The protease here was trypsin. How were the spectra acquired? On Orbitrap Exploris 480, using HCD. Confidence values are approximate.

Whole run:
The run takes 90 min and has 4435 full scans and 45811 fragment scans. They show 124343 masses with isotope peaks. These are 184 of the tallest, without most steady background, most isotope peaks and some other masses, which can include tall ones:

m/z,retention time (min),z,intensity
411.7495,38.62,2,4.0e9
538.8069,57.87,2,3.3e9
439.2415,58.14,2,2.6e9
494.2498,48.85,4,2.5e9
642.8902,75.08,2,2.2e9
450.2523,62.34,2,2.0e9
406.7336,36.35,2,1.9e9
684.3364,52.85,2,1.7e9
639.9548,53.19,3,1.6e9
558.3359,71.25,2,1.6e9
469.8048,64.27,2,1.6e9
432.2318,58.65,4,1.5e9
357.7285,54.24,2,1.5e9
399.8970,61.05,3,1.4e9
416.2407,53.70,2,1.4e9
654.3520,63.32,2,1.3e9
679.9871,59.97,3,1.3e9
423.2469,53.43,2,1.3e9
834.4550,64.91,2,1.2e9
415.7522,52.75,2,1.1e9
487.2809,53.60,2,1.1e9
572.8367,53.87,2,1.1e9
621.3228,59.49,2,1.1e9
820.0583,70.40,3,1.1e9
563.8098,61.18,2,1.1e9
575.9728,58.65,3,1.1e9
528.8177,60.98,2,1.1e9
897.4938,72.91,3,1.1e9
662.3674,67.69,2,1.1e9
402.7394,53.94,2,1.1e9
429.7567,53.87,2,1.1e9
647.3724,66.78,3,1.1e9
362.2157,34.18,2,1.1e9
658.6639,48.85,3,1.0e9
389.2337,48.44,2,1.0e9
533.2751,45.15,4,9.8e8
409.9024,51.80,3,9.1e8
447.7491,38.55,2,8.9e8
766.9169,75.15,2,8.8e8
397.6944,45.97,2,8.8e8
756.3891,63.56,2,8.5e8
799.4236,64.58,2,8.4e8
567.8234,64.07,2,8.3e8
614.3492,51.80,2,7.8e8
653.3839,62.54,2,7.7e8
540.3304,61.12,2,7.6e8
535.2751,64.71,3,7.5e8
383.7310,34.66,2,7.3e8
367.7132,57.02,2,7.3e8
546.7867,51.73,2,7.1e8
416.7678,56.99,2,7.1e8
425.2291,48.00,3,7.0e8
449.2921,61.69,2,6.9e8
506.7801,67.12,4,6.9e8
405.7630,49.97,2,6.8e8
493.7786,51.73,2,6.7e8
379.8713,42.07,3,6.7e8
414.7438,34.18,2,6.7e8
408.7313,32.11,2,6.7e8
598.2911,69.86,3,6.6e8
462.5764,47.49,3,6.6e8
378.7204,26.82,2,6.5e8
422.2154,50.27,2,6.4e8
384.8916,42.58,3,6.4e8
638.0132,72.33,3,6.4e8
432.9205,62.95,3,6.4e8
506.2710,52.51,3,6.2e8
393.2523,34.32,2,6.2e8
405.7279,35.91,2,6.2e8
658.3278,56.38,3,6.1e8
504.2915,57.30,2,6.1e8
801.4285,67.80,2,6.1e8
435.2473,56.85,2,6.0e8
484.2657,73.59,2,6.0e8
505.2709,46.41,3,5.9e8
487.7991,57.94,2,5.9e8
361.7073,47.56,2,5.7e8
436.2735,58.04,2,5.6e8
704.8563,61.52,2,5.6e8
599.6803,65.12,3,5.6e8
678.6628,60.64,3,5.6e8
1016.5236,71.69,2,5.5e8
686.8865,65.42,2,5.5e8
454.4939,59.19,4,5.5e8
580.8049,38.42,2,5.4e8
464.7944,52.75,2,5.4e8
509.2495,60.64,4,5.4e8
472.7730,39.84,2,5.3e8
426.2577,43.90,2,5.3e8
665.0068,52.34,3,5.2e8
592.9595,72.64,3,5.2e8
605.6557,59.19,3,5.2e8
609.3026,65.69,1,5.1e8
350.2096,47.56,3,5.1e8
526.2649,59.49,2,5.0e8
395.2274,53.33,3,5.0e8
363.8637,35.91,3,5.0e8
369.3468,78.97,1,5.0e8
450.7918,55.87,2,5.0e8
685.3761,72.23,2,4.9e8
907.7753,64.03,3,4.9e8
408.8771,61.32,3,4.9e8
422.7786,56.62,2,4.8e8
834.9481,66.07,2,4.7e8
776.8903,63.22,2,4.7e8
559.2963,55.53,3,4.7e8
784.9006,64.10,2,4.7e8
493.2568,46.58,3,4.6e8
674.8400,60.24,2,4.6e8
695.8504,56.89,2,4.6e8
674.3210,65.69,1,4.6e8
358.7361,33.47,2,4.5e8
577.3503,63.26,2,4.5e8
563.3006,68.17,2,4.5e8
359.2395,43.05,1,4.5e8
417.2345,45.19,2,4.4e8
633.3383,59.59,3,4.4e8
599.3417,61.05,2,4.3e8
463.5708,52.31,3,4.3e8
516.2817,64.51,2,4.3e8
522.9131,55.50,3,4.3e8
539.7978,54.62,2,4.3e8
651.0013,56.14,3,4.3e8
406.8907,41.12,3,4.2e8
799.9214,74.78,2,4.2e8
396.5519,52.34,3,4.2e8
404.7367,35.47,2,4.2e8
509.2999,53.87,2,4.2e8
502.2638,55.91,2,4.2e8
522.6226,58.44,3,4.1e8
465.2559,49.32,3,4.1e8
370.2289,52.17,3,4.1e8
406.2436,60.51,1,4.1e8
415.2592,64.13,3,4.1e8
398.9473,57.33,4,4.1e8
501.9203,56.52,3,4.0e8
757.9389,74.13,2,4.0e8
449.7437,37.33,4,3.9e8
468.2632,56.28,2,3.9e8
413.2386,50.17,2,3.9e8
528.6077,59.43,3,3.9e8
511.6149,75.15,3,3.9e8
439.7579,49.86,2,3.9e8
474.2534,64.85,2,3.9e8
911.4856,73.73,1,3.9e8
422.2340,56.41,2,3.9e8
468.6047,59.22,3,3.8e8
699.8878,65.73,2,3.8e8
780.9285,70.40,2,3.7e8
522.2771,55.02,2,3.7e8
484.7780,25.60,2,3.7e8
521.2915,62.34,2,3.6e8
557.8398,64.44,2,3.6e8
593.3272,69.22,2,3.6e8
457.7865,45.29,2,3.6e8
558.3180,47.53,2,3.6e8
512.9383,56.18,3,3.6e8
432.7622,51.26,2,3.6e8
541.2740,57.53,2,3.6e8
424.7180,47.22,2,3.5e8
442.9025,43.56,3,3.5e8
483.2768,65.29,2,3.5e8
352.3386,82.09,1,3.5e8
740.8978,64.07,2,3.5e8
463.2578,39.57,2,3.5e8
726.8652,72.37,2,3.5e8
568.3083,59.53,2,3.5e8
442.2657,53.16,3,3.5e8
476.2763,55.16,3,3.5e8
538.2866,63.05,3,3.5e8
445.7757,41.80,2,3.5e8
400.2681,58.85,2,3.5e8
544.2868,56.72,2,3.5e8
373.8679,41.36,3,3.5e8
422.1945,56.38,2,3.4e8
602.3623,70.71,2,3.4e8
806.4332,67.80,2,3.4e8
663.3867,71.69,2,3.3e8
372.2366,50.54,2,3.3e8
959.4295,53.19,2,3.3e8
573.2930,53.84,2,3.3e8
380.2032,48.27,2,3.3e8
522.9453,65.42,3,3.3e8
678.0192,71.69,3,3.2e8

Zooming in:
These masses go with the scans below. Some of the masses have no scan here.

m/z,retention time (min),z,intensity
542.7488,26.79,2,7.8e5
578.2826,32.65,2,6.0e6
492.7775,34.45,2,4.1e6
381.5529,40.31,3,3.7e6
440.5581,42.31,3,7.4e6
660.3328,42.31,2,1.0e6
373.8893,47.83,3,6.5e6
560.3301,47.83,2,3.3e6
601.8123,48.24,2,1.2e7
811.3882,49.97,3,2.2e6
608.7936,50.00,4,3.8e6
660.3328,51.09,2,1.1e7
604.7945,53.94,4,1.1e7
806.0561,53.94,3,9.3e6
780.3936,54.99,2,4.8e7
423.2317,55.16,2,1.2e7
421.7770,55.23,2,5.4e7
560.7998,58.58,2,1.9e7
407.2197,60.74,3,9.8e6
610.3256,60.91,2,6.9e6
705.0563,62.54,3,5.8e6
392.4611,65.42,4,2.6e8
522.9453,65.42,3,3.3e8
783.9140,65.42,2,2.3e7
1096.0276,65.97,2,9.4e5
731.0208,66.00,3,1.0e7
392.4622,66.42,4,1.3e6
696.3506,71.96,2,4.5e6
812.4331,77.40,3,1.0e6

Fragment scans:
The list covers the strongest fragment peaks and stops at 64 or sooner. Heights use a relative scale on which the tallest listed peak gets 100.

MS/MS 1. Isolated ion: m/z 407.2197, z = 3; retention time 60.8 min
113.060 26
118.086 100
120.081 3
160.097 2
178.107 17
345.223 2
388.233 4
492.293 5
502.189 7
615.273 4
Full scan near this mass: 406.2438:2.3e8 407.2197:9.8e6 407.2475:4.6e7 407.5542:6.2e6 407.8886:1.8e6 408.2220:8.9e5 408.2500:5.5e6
Annotation: 345.22: y3 +GLR, 492.29: y4 +F, 502.19: b4, 615.27: b5 +I, 120.08: immonium F
Possible sequences:
1. DRDDIIFGLR, good

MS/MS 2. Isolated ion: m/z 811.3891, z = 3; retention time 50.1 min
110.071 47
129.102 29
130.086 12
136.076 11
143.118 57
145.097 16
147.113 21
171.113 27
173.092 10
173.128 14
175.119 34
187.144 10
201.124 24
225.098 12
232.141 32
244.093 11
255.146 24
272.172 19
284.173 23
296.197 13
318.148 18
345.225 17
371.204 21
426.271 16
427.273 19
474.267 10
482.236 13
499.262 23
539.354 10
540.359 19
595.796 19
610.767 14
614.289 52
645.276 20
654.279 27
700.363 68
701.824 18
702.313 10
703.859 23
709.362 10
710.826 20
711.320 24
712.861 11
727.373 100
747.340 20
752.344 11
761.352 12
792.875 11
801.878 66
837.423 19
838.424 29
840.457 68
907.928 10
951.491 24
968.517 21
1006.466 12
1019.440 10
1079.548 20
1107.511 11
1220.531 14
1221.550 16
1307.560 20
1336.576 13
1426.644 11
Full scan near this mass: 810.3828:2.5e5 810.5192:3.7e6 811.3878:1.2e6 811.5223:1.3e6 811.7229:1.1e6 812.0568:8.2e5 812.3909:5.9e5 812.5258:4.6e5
Annotation: 147.11: y1 +K, 284.17: y2 +H, 371.20: y3 +S, 499.26: y4 +Q, 614.29: y5 +D, 727.37: y6 +L, 840.46: y7 +I, 968.52: y8 +Q, 171.11: b2 +GL, 318.15: b3 +M[Oxidation], 1006.47: b9, 1107.51: b10 +T, 1221.55: b11 +N, 1336.58: b12 +D, 129.10: y1-H2O, 130.09: y1-NH3, 482.24: y4-NH3, 709.36: y6-H2O, 951.49: y8-NH3, 1079.55: y9-NH3, 143.12: a2, 173.13: internal TV-CO, 201.12: internal TV, 225.10: internal HS, 244.09: internal DQ, 110.07: immonium H, 136.08: immonium Y
Possible sequences:
1. GLM[Oxidation]TTVHSYTNDQQILDQSHK, firm

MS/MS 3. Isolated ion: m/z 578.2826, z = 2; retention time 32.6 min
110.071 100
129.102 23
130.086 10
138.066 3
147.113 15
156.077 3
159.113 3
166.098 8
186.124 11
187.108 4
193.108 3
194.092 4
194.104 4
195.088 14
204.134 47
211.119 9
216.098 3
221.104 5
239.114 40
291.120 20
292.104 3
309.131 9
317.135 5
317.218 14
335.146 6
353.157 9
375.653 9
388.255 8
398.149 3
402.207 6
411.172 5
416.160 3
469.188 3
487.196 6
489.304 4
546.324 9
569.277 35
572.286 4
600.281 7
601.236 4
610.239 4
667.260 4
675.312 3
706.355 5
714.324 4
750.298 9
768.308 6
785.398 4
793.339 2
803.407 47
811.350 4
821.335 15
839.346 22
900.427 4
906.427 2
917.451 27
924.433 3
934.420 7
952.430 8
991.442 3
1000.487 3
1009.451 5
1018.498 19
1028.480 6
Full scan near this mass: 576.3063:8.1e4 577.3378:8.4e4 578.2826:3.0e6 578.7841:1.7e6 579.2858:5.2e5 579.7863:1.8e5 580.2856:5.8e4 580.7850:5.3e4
Annotation: 147.11: y1 +K, 204.13: y2 +G, 317.22: y3 +L, 388.26: y4 +A, 489.30: y5 +T, 546.32: y6 +G, 706.36: y7 +C[Carbamidomethyl], 803.41: y8 +P, 402.21: y8(2+), 917.45: y9 +N, 1018.50: y10 +T, 239.11: b2 +HT, 353.16: b3 +N, 610.24: b5 +PC[Carbamidomethyl], 667.26: b6 +G, 768.31: b7 +T, 839.35: b8 +A, 952.43: b9 +L, 1009.45: b10 +G, 129.10: y1-H2O, 130.09: y1-NH3, 186.12: y2-H2O, 187.11: y2-NH3, 785.40: y8-H2O, 900.43: y9-NH3, 1000.49: y10-H2O, 221.10: b2-H2O, 335.15: b3-H2O, 750.30: b7-H2O, 375.65: b7-H2O(2+), 821.34: b8-H2O, 411.17: b8-H2O(2+), 934.42: b9-H2O, 991.44: b10-H2O, 211.12: a2, 811.35: a8, 924.43: a9, 569.28: precursor-H2O(2+), 216.10: internal TN, 416.16: internal PC[Carbamidomethyl]GT, 487.20: internal PC[Carbamidomethyl]GTA, 600.28: internal PC[Carbamidomethyl]GTAL, 110.07: immonium H
Possible sequences:
1. HTNPC[Carbamidomethyl]GTALGK, firm

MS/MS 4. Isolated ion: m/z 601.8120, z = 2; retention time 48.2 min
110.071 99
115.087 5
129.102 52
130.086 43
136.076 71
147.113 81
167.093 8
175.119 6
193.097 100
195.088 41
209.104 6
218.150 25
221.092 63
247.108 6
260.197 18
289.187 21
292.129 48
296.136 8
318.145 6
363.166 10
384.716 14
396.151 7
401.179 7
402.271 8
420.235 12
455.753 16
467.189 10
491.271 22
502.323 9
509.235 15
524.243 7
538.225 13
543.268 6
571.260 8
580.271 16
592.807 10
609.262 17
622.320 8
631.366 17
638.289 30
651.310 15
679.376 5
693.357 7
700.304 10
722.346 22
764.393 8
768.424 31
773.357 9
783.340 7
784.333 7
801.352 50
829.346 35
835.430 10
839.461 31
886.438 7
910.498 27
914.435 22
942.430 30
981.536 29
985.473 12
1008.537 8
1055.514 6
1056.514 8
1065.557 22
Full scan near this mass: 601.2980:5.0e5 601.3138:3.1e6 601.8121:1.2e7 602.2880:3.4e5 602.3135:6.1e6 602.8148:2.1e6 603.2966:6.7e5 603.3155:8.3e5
Annotation: 147.11: y1 +K, 218.15: y2 +A, 289.19: y3 +A, 402.27: y4 +L, 679.38: y6 +NY, 1008.54: y9 +TLD, 1065.56: y10 +G, 195.09: b2 +HG, 296.14: b3 +T, 524.24: b5 +LD, 638.29: b6 +N, 801.35: b7 +Y, 401.18: b7(2+), 914.44: b8 +L, 985.47: b9 +A, 1056.51: b10 +A, 129.10: y1-H2O, 130.09: y1-NH3, 783.34: b7-H2O, 784.33: b7-NH3, 167.09: a2, 773.36: a7, 886.44: a8, 592.81: precursor-H2O(2+), 110.07: immonium H, 136.08: immonium Y
Possible sequences:
1. HGTLDNYLAAK, firm

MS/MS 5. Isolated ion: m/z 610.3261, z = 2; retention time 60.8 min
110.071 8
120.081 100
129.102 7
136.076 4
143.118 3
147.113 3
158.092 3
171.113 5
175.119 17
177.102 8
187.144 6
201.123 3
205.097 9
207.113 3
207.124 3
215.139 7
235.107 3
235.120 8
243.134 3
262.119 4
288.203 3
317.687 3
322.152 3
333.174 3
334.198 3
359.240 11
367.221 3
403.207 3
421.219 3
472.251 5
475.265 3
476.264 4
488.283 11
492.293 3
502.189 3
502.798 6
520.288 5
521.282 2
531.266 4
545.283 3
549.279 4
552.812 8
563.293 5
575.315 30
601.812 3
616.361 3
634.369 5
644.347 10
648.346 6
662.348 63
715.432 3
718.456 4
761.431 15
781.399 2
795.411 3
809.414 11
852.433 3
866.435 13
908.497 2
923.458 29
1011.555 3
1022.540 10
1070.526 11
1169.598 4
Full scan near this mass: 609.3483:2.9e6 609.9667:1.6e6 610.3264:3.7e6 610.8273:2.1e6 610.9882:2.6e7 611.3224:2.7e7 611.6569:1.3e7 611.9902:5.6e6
Annotation: 175.12: y1 +R, 288.20: y2 +L, 492.29: y4 +FG, 718.46: y6 +II, 552.81: y9(2+) +RDD, 502.19: b4, 158.09: y1-NH3, 475.27: y4-NH3, 601.81: precursor-NH3(2+), 120.08: immonium F
Possible sequences:
1. DRDDIIFGLR, firm

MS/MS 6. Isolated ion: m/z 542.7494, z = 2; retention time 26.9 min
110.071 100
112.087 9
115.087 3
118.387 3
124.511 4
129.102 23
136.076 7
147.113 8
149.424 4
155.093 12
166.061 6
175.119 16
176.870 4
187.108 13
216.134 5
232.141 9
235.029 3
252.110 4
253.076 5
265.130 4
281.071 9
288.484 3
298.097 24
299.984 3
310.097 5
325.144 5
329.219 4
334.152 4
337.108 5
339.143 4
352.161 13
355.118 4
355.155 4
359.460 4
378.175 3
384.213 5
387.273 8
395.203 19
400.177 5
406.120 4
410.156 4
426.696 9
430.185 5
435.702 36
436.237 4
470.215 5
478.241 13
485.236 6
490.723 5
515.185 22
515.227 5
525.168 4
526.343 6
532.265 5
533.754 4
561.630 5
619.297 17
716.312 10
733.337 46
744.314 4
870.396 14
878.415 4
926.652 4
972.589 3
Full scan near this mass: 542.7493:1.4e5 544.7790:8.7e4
Annotation: 175.12: y1 +R, 232.14: y2 +G, 395.20: y3 +Y, 532.27: y4 +H, 619.30: y5 +S, 733.34: y6 +N, 870.40: y7 +H, 435.70: y7(2+), 485.24: y8(2+) +V, 352.16: b3 +DVH, 378.18: y3-NH3, 716.31: y6-NH3, 426.70: y7-H2O(2+), 334.15: b3-H2O, 187.11: a2, 252.11: internal HN, 339.14: internal HNS, 110.07: immonium H, 112.09: immonium R-NH3, 136.08: immonium Y
Possible sequences:
1. DVHNSHYGR, firm

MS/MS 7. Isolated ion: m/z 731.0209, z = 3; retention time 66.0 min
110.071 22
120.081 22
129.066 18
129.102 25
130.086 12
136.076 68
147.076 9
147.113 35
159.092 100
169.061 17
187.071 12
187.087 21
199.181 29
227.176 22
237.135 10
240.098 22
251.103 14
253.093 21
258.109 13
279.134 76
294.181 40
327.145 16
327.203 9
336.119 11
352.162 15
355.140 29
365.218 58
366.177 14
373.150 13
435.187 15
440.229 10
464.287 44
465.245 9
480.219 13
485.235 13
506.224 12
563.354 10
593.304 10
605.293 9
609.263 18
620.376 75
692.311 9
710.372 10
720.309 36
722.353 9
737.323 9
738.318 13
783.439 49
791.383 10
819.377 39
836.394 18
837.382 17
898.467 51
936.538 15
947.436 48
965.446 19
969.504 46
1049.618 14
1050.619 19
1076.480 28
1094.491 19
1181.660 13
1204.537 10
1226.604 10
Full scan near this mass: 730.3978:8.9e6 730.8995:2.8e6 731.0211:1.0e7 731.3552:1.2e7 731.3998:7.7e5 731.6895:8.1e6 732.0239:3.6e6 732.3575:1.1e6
Annotation: 147.11: y1 +K, 294.18: y2 +F, 365.22: y3 +A, 464.29: y4 +V, 563.35: y5 +V, 620.38: y6 +G, 783.44: y7 +Y, 898.47: y8 +D, 969.50: y9 +A, 1226.60: y11 +EQ, 187.07: b2 +EG, 373.15: b3 +W, 738.32: b6 +LDH, 837.38: b7 +V, 965.45: b8 +Q, 1094.49: b9 +E, 129.10: y1-H2O, 130.09: y1-NH3, 605.29: y11-NH3(2+), 169.06: b2-H2O, 355.14: b3-H2O, 720.31: b6-H2O, 819.38: b7-H2O, 947.44: b8-H2O, 1076.48: b9-H2O, 1204.54: b10-H2O, 237.14: internal HV, 240.10: internal QE-H2O, 253.09: internal DH, 258.11: internal QE, 327.20: internal GVVA, 336.12: internal DYG, 352.16: internal DHV, 366.18: internal LDH, 435.19: internal DYGV, 465.25: internal LDHV, 480.22: internal DHVQ, 485.24: internal VQEQ, 110.07: immonium H, 120.08: immonium F, 136.08: immonium Y, 159.09: immonium W
Possible sequences:
1. EGWLDHVQEQADYGVVAFK, firm

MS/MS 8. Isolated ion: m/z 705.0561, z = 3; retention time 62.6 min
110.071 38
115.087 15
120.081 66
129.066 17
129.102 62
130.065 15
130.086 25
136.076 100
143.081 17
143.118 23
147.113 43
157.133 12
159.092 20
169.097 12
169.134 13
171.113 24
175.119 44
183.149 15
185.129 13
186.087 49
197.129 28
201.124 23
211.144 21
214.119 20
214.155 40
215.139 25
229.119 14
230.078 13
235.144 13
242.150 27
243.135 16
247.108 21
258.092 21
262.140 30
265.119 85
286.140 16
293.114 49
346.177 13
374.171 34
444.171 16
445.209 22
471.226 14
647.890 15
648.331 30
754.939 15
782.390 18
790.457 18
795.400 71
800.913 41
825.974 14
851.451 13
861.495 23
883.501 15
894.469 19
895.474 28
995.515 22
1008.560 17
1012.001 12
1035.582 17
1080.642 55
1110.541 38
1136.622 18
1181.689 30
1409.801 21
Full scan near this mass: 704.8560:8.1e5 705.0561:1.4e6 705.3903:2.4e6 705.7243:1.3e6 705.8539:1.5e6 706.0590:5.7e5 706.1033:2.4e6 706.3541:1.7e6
Annotation: 147.11: y1 +K, 262.14: y2 +D, 1080.64: y9, 1181.69: y10 +T, 647.89: y11(2+) +I, 1409.80: y12 +D, 754.94: y13(2+) +V, 790.46: y14(2+) +A, 825.97: y15(2+) +A, 861.50: y16(2+) +A, 293.11: b2 +EY, 129.10: y1-H2O, 130.09: y1-NH3, 374.17: b3-H2O, 445.21: b4-H2O, 265.12: a2, 214.12: internal AAA, 242.15: internal VAA, 286.14: internal AVD, 136.08: immonium Y
Possible sequences:
1. EYVAAAVDITPERPILIDK, firm

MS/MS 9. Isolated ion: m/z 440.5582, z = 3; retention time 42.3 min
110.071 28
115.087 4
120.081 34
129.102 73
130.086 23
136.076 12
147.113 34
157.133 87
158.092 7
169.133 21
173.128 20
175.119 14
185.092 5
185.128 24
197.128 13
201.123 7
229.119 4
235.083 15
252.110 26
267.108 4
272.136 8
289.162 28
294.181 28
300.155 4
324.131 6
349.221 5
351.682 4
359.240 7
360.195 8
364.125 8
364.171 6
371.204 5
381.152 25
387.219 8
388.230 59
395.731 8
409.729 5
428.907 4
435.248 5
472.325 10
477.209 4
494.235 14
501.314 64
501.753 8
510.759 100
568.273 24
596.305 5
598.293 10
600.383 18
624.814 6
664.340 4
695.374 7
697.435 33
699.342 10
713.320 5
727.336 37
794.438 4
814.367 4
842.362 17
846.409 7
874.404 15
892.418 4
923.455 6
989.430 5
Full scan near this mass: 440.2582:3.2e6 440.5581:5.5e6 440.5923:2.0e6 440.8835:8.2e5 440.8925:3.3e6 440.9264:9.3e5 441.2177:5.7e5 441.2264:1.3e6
Annotation: 147.11: y1 +K, 294.18: y2 +F, 923.46: y7, 510.76: y8(2+) +P, 568.27: y9(2+) +D, 624.81: y10(2+) +L, 185.13: b2 +AL, 300.16: b3 +D, 129.10: y1-H2O, 130.09: y1-NH3, 501.75: y8-H2O(2+), 157.13: a2, 598.29: internal PSRQE, 727.34: internal PSRQEE, 120.08: immonium F
Possible sequences:
1. ALDPSRQEEFK, firm

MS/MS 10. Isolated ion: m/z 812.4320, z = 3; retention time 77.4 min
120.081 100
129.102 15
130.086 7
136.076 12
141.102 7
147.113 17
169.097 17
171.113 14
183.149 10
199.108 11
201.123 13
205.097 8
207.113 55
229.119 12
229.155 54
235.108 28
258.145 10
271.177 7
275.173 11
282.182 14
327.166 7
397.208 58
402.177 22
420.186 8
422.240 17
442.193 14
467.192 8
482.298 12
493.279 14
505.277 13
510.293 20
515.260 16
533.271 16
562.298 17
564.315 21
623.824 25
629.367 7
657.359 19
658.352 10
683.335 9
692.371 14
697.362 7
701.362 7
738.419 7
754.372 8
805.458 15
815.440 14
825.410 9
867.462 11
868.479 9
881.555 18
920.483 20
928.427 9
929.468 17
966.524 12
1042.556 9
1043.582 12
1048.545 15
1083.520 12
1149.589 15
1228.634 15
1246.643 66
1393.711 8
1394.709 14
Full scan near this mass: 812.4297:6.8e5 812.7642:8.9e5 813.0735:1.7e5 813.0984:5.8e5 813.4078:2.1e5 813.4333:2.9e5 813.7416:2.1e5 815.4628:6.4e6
Annotation: 147.11: y1 +K, 275.17: y2 +Q, 422.24: y3 +F, 493.28: y4 +A, 564.32: y5 +A, 692.37: y6 +Q, 805.46: y7 +L, 920.48: y8 +D, 1048.55: y9 +Q, 1149.59: y10 +T, 1246.64: y11 +P, 623.82: y11(2+), 1393.71: y12 +F, 697.36: y12(2+), 235.11: b2 +SF, 420.19: b5 +AGG, 533.27: b6 +L, 701.36: b8 +PA, 929.47: b10 +LD, 1042.56: b11 +L, 129.10: y1-H2O, 130.09: y1-NH3, 258.15: y2-NH3, 1228.63: y11-H2O, 402.18: b5-H2O, 515.26: b6-H2O, 207.11: a2, 505.28: a6, 141.10: internal PA-CO, 169.10: internal PA, 171.11: internal GL, 199.11: internal PT, 201.12: internal LD-CO, 229.12: internal LD, 282.18: internal LPA, 327.17: internal PTQ, 397.21: internal PALD, 442.19: internal PTQD, 510.29: internal PALDL, 657.36: internal PALDLF, 683.34: internal PTQDLQ, 120.08: immonium F, 1394.71: y12+i
Possible sequences:
1. SFAGGLPALDLFPTQDLQAAFQK, good

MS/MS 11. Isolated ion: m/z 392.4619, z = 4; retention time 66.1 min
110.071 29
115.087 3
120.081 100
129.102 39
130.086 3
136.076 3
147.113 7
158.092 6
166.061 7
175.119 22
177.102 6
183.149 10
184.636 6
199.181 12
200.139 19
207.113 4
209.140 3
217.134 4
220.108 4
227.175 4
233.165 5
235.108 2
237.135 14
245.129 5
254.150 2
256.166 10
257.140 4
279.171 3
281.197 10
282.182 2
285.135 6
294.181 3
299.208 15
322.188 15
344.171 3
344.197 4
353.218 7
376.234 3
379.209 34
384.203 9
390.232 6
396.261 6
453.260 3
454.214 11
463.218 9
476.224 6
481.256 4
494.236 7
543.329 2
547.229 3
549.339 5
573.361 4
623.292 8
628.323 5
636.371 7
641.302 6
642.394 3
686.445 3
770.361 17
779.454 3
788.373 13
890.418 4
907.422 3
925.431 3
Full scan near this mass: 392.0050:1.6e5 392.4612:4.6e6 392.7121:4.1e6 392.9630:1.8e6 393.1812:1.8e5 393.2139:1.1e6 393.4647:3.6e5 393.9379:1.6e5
Annotation: 175.12: y1 +R, 322.19: y2 +F, 379.21: y3 +G, 494.24: y4 +D, 641.30: y5 +F, 788.37: y6 +F, 925.43: y7 +H, 463.22: y7(2+), 200.14: b2 +AK, 299.21: b3 +V, 396.26: b4 +P, 543.33: b5 +F, 642.39: b6 +V, 779.45: b7 +H, 390.23: b7(2+), 158.09: y1-NH3, 476.22: y4-H2O, 623.29: y5-H2O, 770.36: y6-H2O, 907.42: y7-H2O, 454.21: y7-H2O(2+), 281.20: b3-H2O, 282.18: b3-NH3, 209.14: internal VH-CO, 217.13: internal PF-CO, 237.14: internal VH, 245.13: internal PF, 257.14: internal HF-CO, 285.14: internal HF, 344.20: internal VPF, 384.20: internal FVH, 481.26: internal PFVH, 547.23: internal HFFD, 628.32: internal PFVHF, 110.07: immonium H, 120.08: immonium F
Possible sequences:
1. AKVPFVHFFDGFR, firm

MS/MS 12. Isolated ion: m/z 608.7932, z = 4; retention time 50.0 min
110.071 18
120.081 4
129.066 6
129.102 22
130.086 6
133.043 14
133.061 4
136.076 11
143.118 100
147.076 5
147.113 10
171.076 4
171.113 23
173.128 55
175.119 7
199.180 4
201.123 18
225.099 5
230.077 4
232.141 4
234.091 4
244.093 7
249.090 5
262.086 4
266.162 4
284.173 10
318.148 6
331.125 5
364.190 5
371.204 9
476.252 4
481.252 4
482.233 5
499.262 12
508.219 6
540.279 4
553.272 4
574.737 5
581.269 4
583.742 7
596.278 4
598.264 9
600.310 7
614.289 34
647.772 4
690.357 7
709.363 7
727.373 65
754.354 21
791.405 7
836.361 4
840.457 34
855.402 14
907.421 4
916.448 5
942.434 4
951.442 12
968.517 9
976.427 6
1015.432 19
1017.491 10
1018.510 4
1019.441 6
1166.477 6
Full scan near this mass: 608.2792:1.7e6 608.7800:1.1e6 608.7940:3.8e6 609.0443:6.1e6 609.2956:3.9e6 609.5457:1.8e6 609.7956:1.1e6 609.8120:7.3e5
Same neutral mass as scan 2, at another charge and at about the same time. Shared peaks include scan 2's y1, y2, y3, y4, y5, y6, y7 and y8.
Annotation: 147.11: y1 +K, 284.17: y2 +H, 371.20: y3 +S, 499.26: y4 +Q, 614.29: y5 +D, 727.37: y6 +L, 364.19: y6(2+), 840.46: y7 +I, 968.52: y8 +Q, 907.42: y15(2+), 171.11: b2 +GL, 318.15: b3 +M[Oxidation], 129.10: y1-H2O, 130.09: y1-NH3, 266.16: y2-H2O, 481.25: y4-H2O, 482.23: y4-NH3, 596.28: y5-H2O, 709.36: y6-H2O, 476.25: y8-NH3(2+), 540.28: y9-NH3(2+), 143.12: a2, 225.10: internal HS, 230.08: internal ND, 244.09: internal DQ, 249.09: internal M[Oxidation]T, 331.13: internal TND, 110.07: immonium H, 136.08: immonium Y
Possible sequences:
1. GLM[Oxidation]TTVHSYTNDQQILDQSHK, firm
Another precursor seems to contribute: TVC[Carbamidomethyl]TGVEM[Oxidation]FR (2+, m/z 608.28): 175.12: y1, 201.12: b2, 598.26: y4, 754.35: y6, 855.40: y7, 1015.43: y8

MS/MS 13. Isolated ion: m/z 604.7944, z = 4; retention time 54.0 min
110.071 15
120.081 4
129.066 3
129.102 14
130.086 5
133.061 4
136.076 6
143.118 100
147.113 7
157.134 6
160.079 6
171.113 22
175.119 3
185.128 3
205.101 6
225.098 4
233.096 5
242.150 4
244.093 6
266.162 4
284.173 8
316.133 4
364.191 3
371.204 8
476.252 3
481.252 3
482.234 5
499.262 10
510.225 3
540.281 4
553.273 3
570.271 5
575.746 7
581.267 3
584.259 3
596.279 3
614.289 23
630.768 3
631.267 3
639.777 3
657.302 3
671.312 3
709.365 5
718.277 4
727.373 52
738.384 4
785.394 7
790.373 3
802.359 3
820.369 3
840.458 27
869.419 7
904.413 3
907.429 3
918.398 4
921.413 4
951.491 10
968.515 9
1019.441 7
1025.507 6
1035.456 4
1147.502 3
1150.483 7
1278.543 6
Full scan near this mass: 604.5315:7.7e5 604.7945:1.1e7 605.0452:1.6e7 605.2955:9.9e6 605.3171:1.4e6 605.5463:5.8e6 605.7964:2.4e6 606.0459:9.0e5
Compared with scan 12, the neutral mass is about 16.00 Da lighter. Recurring here: that scan's y3, y4, y5, y6, y6(2+), y7, y8 and y15(2+).
Annotation: 147.11: y1 +K, 284.17: y2 +H, 371.20: y3 +S, 499.26: y4 +Q, 614.29: y5 +D, 727.37: y6 +L, 364.19: y6(2+), 840.46: y7 +I, 968.52: y8 +Q, 907.43: y15(2+), 171.11: b2 +GL, 129.10: y1-H2O, 130.09: y1-NH3, 266.16: y2-H2O, 481.25: y4-H2O, 482.23: y4-NH3, 596.28: y5-H2O, 709.37: y6-H2O, 951.49: y8-NH3, 476.25: y8-NH3(2+), 540.28: y9-NH3(2+), 143.12: a2, 205.10: internal MT-CO, 225.10: internal HS, 233.10: internal MT, 242.15: internal QI, 244.09: internal DQ, 110.07: immonium H, 136.08: immonium Y
Possible sequences:
1. GLMTTVHSYTNDQQILDQSHK, firm

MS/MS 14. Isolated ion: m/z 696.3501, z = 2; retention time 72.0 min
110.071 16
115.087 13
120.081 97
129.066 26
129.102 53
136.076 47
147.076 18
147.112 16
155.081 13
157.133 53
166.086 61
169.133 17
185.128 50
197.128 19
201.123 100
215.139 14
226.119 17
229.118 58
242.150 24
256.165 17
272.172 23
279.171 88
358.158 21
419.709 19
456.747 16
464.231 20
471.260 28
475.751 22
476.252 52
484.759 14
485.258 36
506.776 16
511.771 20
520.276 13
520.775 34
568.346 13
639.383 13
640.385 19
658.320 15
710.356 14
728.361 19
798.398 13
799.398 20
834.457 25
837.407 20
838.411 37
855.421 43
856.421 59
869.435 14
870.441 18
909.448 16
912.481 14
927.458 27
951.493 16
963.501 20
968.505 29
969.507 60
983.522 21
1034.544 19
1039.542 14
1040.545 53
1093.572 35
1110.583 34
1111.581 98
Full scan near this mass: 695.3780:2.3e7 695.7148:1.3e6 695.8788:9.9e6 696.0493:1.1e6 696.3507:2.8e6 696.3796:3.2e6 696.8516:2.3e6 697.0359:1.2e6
Annotation: 147.11: y1 +K, 834.46: y8, 963.50: y9 +E, 1034.54: y10 +A, 229.12: b2 +DL, 358.16: b3 +E, 129.10: y1-H2O, 201.12: a2
Possible sequences:
1. DLEAEGAMALLMK, fair

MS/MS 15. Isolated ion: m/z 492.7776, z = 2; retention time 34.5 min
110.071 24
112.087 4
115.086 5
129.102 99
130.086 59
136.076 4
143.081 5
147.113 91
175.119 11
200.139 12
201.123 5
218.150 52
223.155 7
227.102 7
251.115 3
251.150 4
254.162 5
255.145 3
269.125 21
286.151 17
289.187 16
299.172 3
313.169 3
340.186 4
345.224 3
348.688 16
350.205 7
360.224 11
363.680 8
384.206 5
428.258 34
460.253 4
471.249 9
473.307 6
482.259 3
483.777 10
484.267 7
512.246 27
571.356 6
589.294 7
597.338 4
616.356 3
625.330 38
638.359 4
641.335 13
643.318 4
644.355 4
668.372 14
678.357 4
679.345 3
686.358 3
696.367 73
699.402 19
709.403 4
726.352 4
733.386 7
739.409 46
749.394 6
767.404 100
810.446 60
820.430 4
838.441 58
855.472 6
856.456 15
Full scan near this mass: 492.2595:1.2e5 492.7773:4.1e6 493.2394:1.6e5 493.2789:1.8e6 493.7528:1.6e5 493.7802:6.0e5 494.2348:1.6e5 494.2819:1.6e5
Annotation: 147.11: y1 +K, 218.15: y2 +A, 289.19: y3 +A, 360.22: y4 +A, 473.31: y5 +I, 699.40: y7 +PE, 350.21: y7(2+), 428.26: y8(2+) +R, 286.15: b2 +ER, 512.25: b4 +PE, 625.33: b5 +I, 313.17: b5(2+), 696.37: b6 +A, 348.69: b6(2+), 767.40: b7 +A, 384.21: b7(2+), 838.44: b8 +A, 129.10: y1-H2O, 130.09: y1-NH3, 200.14: y2-H2O, 201.12: y2-NH3, 269.13: b2-NH3, 678.36: b6-H2O, 679.35: b6-NH3, 749.39: b7-H2O, 820.43: b8-H2O, 597.34: a5, 668.37: a6, 739.41: a7, 810.45: a8, 483.78: precursor-H2O(2+), 484.27: precursor-NH3(2+), 115.09: internal AA-CO, 143.08: internal AA, 227.10: internal PE, 254.16: internal RP, 340.19: internal PEI, 482.26: internal PEIAA, 112.09: immonium R-NH3
Possible sequences:
1. ERPEIAAAK, firm

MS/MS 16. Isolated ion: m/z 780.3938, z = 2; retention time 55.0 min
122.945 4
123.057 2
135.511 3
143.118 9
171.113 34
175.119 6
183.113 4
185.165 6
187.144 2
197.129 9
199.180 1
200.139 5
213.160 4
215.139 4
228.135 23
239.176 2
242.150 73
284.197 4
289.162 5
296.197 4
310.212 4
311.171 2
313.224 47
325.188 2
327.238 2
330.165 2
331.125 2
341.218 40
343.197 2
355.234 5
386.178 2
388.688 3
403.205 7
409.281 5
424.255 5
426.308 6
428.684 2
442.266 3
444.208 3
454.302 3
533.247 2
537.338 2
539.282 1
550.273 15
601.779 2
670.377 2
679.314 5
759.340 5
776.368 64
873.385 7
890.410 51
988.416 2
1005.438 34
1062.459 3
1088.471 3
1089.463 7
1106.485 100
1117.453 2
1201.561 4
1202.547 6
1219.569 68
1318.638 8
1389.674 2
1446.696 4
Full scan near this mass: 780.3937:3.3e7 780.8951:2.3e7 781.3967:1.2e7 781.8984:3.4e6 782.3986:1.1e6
Annotation: 175.12: y1 +R, 289.16: y2 +N, 403.21: y3 +N, 550.27: y4 +F, 679.31: y5 +E, 776.37: y6 +P, 890.41: y7 +N, 1005.44: y8 +D, 1106.49: y9 +T, 1219.57: y10 +I, 1318.64: y11 +V, 1389.67: y12 +A, 1446.70: y13 +G, 171.11: b2 +IG, 242.15: b3 +A, 341.22: b4 +V, 454.30: b5 +I, 670.38: b7 +TD, 386.18: y3-NH3, 533.25: y4-NH3, 759.34: y6-NH3, 873.39: y7-NH3, 988.42: y8-NH3, 1088.47: y9-H2O, 1089.46: y9-NH3, 1201.56: y10-H2O, 1202.55: y10-NH3, 601.78: y10-NH3(2+), 537.34: b6-H2O, 143.12: a2, 313.22: a4, 426.31: a5, 185.17: internal VI-CO, 187.14: internal IT-CO, 197.13: internal IT-H2O, 213.16: internal VI, 215.14: internal IT, 228.14: internal GAV, 284.20: internal AVI, 330.17: internal ITD, 331.13: internal TDN, 444.21: internal ITDN
Possible sequences:
1. IGAVITDNPEFNNR, firm

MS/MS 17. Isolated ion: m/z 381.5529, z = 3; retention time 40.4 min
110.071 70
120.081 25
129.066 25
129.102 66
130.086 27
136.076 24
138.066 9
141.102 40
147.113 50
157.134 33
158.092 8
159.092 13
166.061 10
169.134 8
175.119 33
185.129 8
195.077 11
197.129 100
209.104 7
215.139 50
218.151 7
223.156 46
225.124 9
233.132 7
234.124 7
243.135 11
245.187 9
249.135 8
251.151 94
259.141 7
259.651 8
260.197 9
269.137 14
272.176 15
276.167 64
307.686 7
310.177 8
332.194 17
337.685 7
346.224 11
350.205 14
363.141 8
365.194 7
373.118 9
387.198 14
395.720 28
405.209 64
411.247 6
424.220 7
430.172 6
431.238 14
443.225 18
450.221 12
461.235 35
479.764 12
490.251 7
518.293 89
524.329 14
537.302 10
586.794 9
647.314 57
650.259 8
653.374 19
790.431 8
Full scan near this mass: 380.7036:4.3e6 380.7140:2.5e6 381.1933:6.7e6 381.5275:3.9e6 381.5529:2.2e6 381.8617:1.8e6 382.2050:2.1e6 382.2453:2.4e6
Annotation: 175.12: y1 +R, 411.25: y3 +VH, 524.33: y4 +L, 653.37: y5 +E, 790.43: y6 +H, 395.72: y6(2+), 431.24: y7(2+) +A, 479.76: y8(2+) +P, 185.13: b2 +AL, 158.09: y1-NH3, 157.13: a2, 110.07: immonium H
Possible sequences:
1. ALPAHELVHR, good

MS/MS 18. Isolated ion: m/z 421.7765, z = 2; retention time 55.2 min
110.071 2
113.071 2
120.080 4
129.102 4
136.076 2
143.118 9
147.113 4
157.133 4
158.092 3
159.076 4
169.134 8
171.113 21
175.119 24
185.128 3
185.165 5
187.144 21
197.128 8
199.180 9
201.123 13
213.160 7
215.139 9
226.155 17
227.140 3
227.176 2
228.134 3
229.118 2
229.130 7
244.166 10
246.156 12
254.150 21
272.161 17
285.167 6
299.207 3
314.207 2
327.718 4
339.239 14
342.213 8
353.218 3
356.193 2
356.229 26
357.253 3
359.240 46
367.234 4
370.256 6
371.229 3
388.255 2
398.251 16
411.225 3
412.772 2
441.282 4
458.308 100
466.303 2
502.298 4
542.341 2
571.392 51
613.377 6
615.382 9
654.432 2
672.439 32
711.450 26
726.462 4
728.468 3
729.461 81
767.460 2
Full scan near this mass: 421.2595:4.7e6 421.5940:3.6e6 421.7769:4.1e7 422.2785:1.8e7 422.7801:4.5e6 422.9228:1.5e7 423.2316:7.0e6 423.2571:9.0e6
Annotation: 175.12: y1 +R, 246.16: y2 +A, 359.24: y3 +L, 458.31: y4 +V, 571.39: y5 +L, 672.44: y6 +T, 729.46: y7 +G, 171.11: b2 +LG, 272.16: b3 +T, 158.09: y1-NH3, 229.13: y2-NH3, 342.21: y3-NH3, 441.28: y4-NH3, 654.43: y6-H2O, 327.72: y6-H2O(2+), 711.45: y7-H2O, 356.23: y7-H2O(2+), 254.15: b3-H2O, 367.23: b4-H2O, 466.30: b5-H2O, 143.12: a2, 244.17: a3, 412.77: precursor-H2O(2+), 157.13: internal LA-CO, 159.08: internal GT, 185.13: internal LA, 185.17: internal LV-CO, 187.14: internal TL-CO, 197.13: internal TL-H2O, 213.16: internal LV, 215.14: internal TL, 314.21: internal TLV, 371.23: internal GTLV
Possible sequences:
1. LGTLVLAR, firm

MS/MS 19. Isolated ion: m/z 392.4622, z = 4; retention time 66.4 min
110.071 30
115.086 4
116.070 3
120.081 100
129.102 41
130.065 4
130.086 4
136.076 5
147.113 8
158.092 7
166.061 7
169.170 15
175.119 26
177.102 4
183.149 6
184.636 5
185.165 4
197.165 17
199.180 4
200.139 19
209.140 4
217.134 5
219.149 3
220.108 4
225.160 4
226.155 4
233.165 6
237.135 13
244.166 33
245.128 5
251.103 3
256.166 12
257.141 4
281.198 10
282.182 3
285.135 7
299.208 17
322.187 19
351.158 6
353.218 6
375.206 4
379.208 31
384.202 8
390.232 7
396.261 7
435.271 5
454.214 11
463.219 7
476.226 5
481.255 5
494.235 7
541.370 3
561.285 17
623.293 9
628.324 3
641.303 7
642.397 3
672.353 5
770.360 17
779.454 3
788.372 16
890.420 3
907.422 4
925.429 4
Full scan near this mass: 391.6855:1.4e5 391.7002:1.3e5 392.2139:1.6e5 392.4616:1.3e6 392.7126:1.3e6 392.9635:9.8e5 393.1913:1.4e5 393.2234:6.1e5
Same precursor as scan 11 and at about the same time. Recurring here: scan 11's y1, y2, y3, y4, y5, y6, y7 and y7(2+).
Annotation: 175.12: y1 +R, 322.19: y2 +F, 379.21: y3 +G, 494.24: y4 +D, 641.30: y5 +F, 788.37: y6 +F, 925.43: y7 +H, 463.22: y7(2+), 200.14: b2 +AK, 299.21: b3 +V, 396.26: b4 +P, 642.40: b6 +FV, 779.45: b7 +H, 390.23: b7(2+), 158.09: y1-NH3, 476.23: y4-H2O, 623.29: y5-H2O, 770.36: y6-H2O, 907.42: y7-H2O, 454.21: y7-H2O(2+), 281.20: b3-H2O, 282.18: b3-NH3, 209.14: internal VH-CO, 217.13: internal PF-CO, 237.14: internal VH, 245.13: internal PF, 257.14: internal HF-CO, 285.14: internal HF, 384.20: internal FVH, 481.26: internal PFVH, 628.32: internal PFVHF, 110.07: immonium H, 120.08: immonium F
Possible sequences:
1. AKVPFVHFFDGFR, firm

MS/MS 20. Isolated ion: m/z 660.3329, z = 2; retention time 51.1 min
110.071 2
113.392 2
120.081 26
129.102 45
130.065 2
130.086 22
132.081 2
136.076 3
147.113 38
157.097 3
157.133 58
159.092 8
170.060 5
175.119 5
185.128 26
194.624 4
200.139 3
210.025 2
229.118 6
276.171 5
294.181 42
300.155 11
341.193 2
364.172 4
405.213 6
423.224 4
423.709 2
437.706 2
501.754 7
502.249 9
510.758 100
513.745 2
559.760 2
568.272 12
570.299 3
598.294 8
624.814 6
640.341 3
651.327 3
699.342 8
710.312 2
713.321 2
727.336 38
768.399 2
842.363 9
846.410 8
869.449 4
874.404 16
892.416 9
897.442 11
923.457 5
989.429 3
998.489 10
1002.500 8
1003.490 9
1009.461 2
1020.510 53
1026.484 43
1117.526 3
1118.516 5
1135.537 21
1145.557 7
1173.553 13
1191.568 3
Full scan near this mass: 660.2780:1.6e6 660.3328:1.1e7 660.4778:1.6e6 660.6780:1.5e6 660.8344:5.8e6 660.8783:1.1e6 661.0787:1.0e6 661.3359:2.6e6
The same neutral mass as scan 9, at another charge, but 9 min later. The peaks in common include that scan's b2, b3, y1, y2, y7, y8(2+), y9(2+) and y10(2+).
Annotation: 147.11: y1 +K, 294.18: y2 +F, 423.22: y3 +E, 923.46: y7, 1020.51: y8 +P, 510.76: y8(2+), 1135.54: y9 +D, 568.27: y9(2+), 624.81: y10(2+) +L, 185.13: b2 +AL, 300.16: b3 +D, 640.34: b6 +PSR, 768.40: b7 +Q, 897.44: b8 +E, 1026.48: b9 +E, 513.75: b9(2+), 1173.55: b10 +F, 129.10: y1-H2O, 130.09: y1-NH3, 276.17: y2-H2O, 405.21: y3-H2O, 1002.50: y8-H2O, 1003.49: y8-NH3, 501.75: y8-H2O(2+), 502.25: y8-NH3(2+), 1117.53: y9-H2O, 1118.52: y9-NH3, 559.76: y9-NH3(2+), 1009.46: b9-NH3, 157.13: a2, 869.45: a8, 998.49: a9, 1145.56: a10, 651.33: precursor-H2O(2+), 229.12: internal LD, 341.19: internal PSR, 598.29: internal PSRQE, 727.34: internal PSRQEE, 120.08: immonium F
Possible sequences:
1. ALDPSRQEEFK, firm

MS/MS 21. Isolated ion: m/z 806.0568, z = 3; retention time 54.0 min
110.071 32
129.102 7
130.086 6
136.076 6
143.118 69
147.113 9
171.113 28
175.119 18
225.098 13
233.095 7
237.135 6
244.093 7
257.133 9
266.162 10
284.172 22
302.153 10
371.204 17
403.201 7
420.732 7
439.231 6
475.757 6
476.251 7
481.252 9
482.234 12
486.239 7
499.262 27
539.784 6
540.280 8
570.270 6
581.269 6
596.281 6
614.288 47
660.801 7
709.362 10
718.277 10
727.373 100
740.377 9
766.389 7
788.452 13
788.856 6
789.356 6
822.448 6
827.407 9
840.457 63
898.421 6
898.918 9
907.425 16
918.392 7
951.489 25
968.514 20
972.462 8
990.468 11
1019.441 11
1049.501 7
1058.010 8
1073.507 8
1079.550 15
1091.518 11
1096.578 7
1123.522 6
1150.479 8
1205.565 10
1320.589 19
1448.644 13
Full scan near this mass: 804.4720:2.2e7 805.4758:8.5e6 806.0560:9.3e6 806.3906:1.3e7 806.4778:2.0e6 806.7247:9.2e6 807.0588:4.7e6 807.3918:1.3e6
The same neutral mass as scan 13, in a different charge state and at about the same time. Recurring here: scan 13's y2, y3, y4, y5, y6, y7, y8 and y15(2+).
Annotation: 147.11: y1 +K, 284.17: y2 +H, 371.20: y3 +S, 499.26: y4 +Q, 614.29: y5 +D, 727.37: y6 +L, 840.46: y7 +I, 420.73: y7(2+), 968.51: y8 +Q, 1096.58: y9 +Q, 907.43: y15(2+), 1058.01: y18(2+) +TTV, 1123.52: y19(2+) +M, 171.11: b2 +GL, 302.15: b3 +M, 403.20: b4 +T, 740.38: b7 +TVH, 827.41: b8 +S, 990.47: b9 +Y, 1091.52: b10 +T, 1205.57: b11 +N, 1320.59: b12 +D, 660.80: b12(2+), 1448.64: b13 +Q, 788.86: b14(2+) +Q, 129.10: y1-H2O, 130.09: y1-NH3, 266.16: y2-H2O, 481.25: y4-H2O, 482.23: y4-NH3, 596.28: y5-H2O, 709.36: y6-H2O, 822.45: y7-H2O, 951.49: y8-NH3, 475.76: y8-H2O(2+), 476.25: y8-NH3(2+), 1079.55: y9-NH3, 539.78: y9-H2O(2+), 540.28: y9-NH3(2+), 898.42: y15-H2O(2+), 898.92: y15-NH3(2+), 1049.50: y18-NH3(2+), 486.24: b5-H2O, 972.46: b9-H2O, 1073.51: b10-H2O, 143.12: a2, 225.10: internal HS, 233.10: internal MT, 237.14: internal VH, 244.09: internal DQ, 439.23: internal TTVH, 110.07: immonium H, 136.08: immonium Y, 789.36: b14(2+)+i
Possible sequences:
1. GLMTTVHSYTNDQQILDQSHK, firm

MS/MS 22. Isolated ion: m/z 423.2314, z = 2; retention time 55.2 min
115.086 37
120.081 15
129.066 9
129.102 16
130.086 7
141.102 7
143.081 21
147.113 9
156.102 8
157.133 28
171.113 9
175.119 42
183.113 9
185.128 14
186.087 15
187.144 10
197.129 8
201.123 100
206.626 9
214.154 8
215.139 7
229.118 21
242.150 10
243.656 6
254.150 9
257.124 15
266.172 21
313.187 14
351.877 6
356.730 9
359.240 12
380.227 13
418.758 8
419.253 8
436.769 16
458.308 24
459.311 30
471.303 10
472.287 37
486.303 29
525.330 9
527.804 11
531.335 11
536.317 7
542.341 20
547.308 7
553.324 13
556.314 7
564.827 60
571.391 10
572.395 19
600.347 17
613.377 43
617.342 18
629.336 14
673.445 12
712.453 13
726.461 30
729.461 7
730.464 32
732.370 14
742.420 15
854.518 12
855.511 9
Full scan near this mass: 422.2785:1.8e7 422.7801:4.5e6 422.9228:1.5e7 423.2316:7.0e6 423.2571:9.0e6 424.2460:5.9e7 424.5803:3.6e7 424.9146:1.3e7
Annotation: 175.12: y1 +R, 486.30: y4 +PTI, 243.66: y4(2+), 617.34: y5 +M, 732.37: y6 +D, 229.12: b2 +LD, 201.12: a2
Possible sequences:
1. LDMPTIR, good
Another precursor seems to contribute: LGTLVLAR (2+, m/z 421.78): 171.11: b2, 359.24: y3, 458.31: y4, 571.39: y5, 729.46: y7

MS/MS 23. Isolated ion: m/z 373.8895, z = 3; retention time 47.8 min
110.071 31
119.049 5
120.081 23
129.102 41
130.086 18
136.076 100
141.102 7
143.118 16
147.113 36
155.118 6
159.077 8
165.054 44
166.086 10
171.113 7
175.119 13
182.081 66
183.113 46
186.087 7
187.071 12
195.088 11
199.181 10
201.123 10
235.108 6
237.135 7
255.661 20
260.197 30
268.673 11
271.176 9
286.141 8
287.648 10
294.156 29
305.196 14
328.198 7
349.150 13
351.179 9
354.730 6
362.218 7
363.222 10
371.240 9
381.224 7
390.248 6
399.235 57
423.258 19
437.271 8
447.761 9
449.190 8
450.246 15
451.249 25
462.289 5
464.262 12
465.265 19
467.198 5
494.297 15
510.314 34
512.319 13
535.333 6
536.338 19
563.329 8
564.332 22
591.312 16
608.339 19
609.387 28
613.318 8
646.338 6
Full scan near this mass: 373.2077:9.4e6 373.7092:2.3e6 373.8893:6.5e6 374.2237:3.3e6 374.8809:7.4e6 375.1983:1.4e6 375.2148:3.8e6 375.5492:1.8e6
Annotation: 147.11: y1 +K, 260.20: y2 +L, 423.26: y3 +Y, 494.30: y4 +A, 608.34: y5 +N, 271.18: b3 +KAA, 399.24: b5 +AG, 512.32: b6 +I, 129.10: y1-H2O, 130.09: y1-NH3, 591.31: y5-NH3, 183.11: b2-NH3, 381.22: b5-H2O, 371.24: a5, 349.15: internal NAY, 136.08: immonium Y
Possible sequences:
1. KAAAGINAYLK, firm

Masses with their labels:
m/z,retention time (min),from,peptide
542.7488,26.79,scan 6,DVHNSHYGR
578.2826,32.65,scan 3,HTNPC[Carbamidomethyl]GTALGK
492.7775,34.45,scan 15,ERPEIAAAK
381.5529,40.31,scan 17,ALPAHELVHR
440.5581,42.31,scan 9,ALDPSRQEEFK
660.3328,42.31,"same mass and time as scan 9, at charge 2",ALDPSRQEEFK
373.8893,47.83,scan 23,KAAAGINAYLK
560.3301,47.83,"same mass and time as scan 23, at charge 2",KAAAGINAYLK
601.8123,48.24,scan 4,HGTLDNYLAAK
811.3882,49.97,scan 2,GLM[Oxidation]TTVHSYTNDQQILDQSHK
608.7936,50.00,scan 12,GLM[Oxidation]TTVHSYTNDQQILDQSHK
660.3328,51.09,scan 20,ALDPSRQEEFK
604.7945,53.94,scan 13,GLMTTVHSYTNDQQILDQSHK
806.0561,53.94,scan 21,GLMTTVHSYTNDQQILDQSHK
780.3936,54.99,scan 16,IGAVITDNPEFNNR
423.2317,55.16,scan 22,LDMPTIR
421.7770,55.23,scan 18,LGTLVLAR
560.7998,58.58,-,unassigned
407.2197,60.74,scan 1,DRDDIIFGLR
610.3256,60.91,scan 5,DRDDIIFGLR
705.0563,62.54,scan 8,EYVAAAVDITPERPILIDK
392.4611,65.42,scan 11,AKVPFVHFFDGFR
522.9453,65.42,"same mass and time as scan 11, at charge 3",AKVPFVHFFDGFR
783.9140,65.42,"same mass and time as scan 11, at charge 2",AKVPFVHFFDGFR
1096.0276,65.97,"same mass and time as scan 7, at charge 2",EGWLDHVQEQADYGVVAFK
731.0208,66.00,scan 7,EGWLDHVQEQADYGVVAFK
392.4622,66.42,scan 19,AKVPFVHFFDGFR
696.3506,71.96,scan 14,DLEAEGAMALLMK (uncertain)
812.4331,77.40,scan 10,SFAGGLPALDLFPTQDLQAAFQK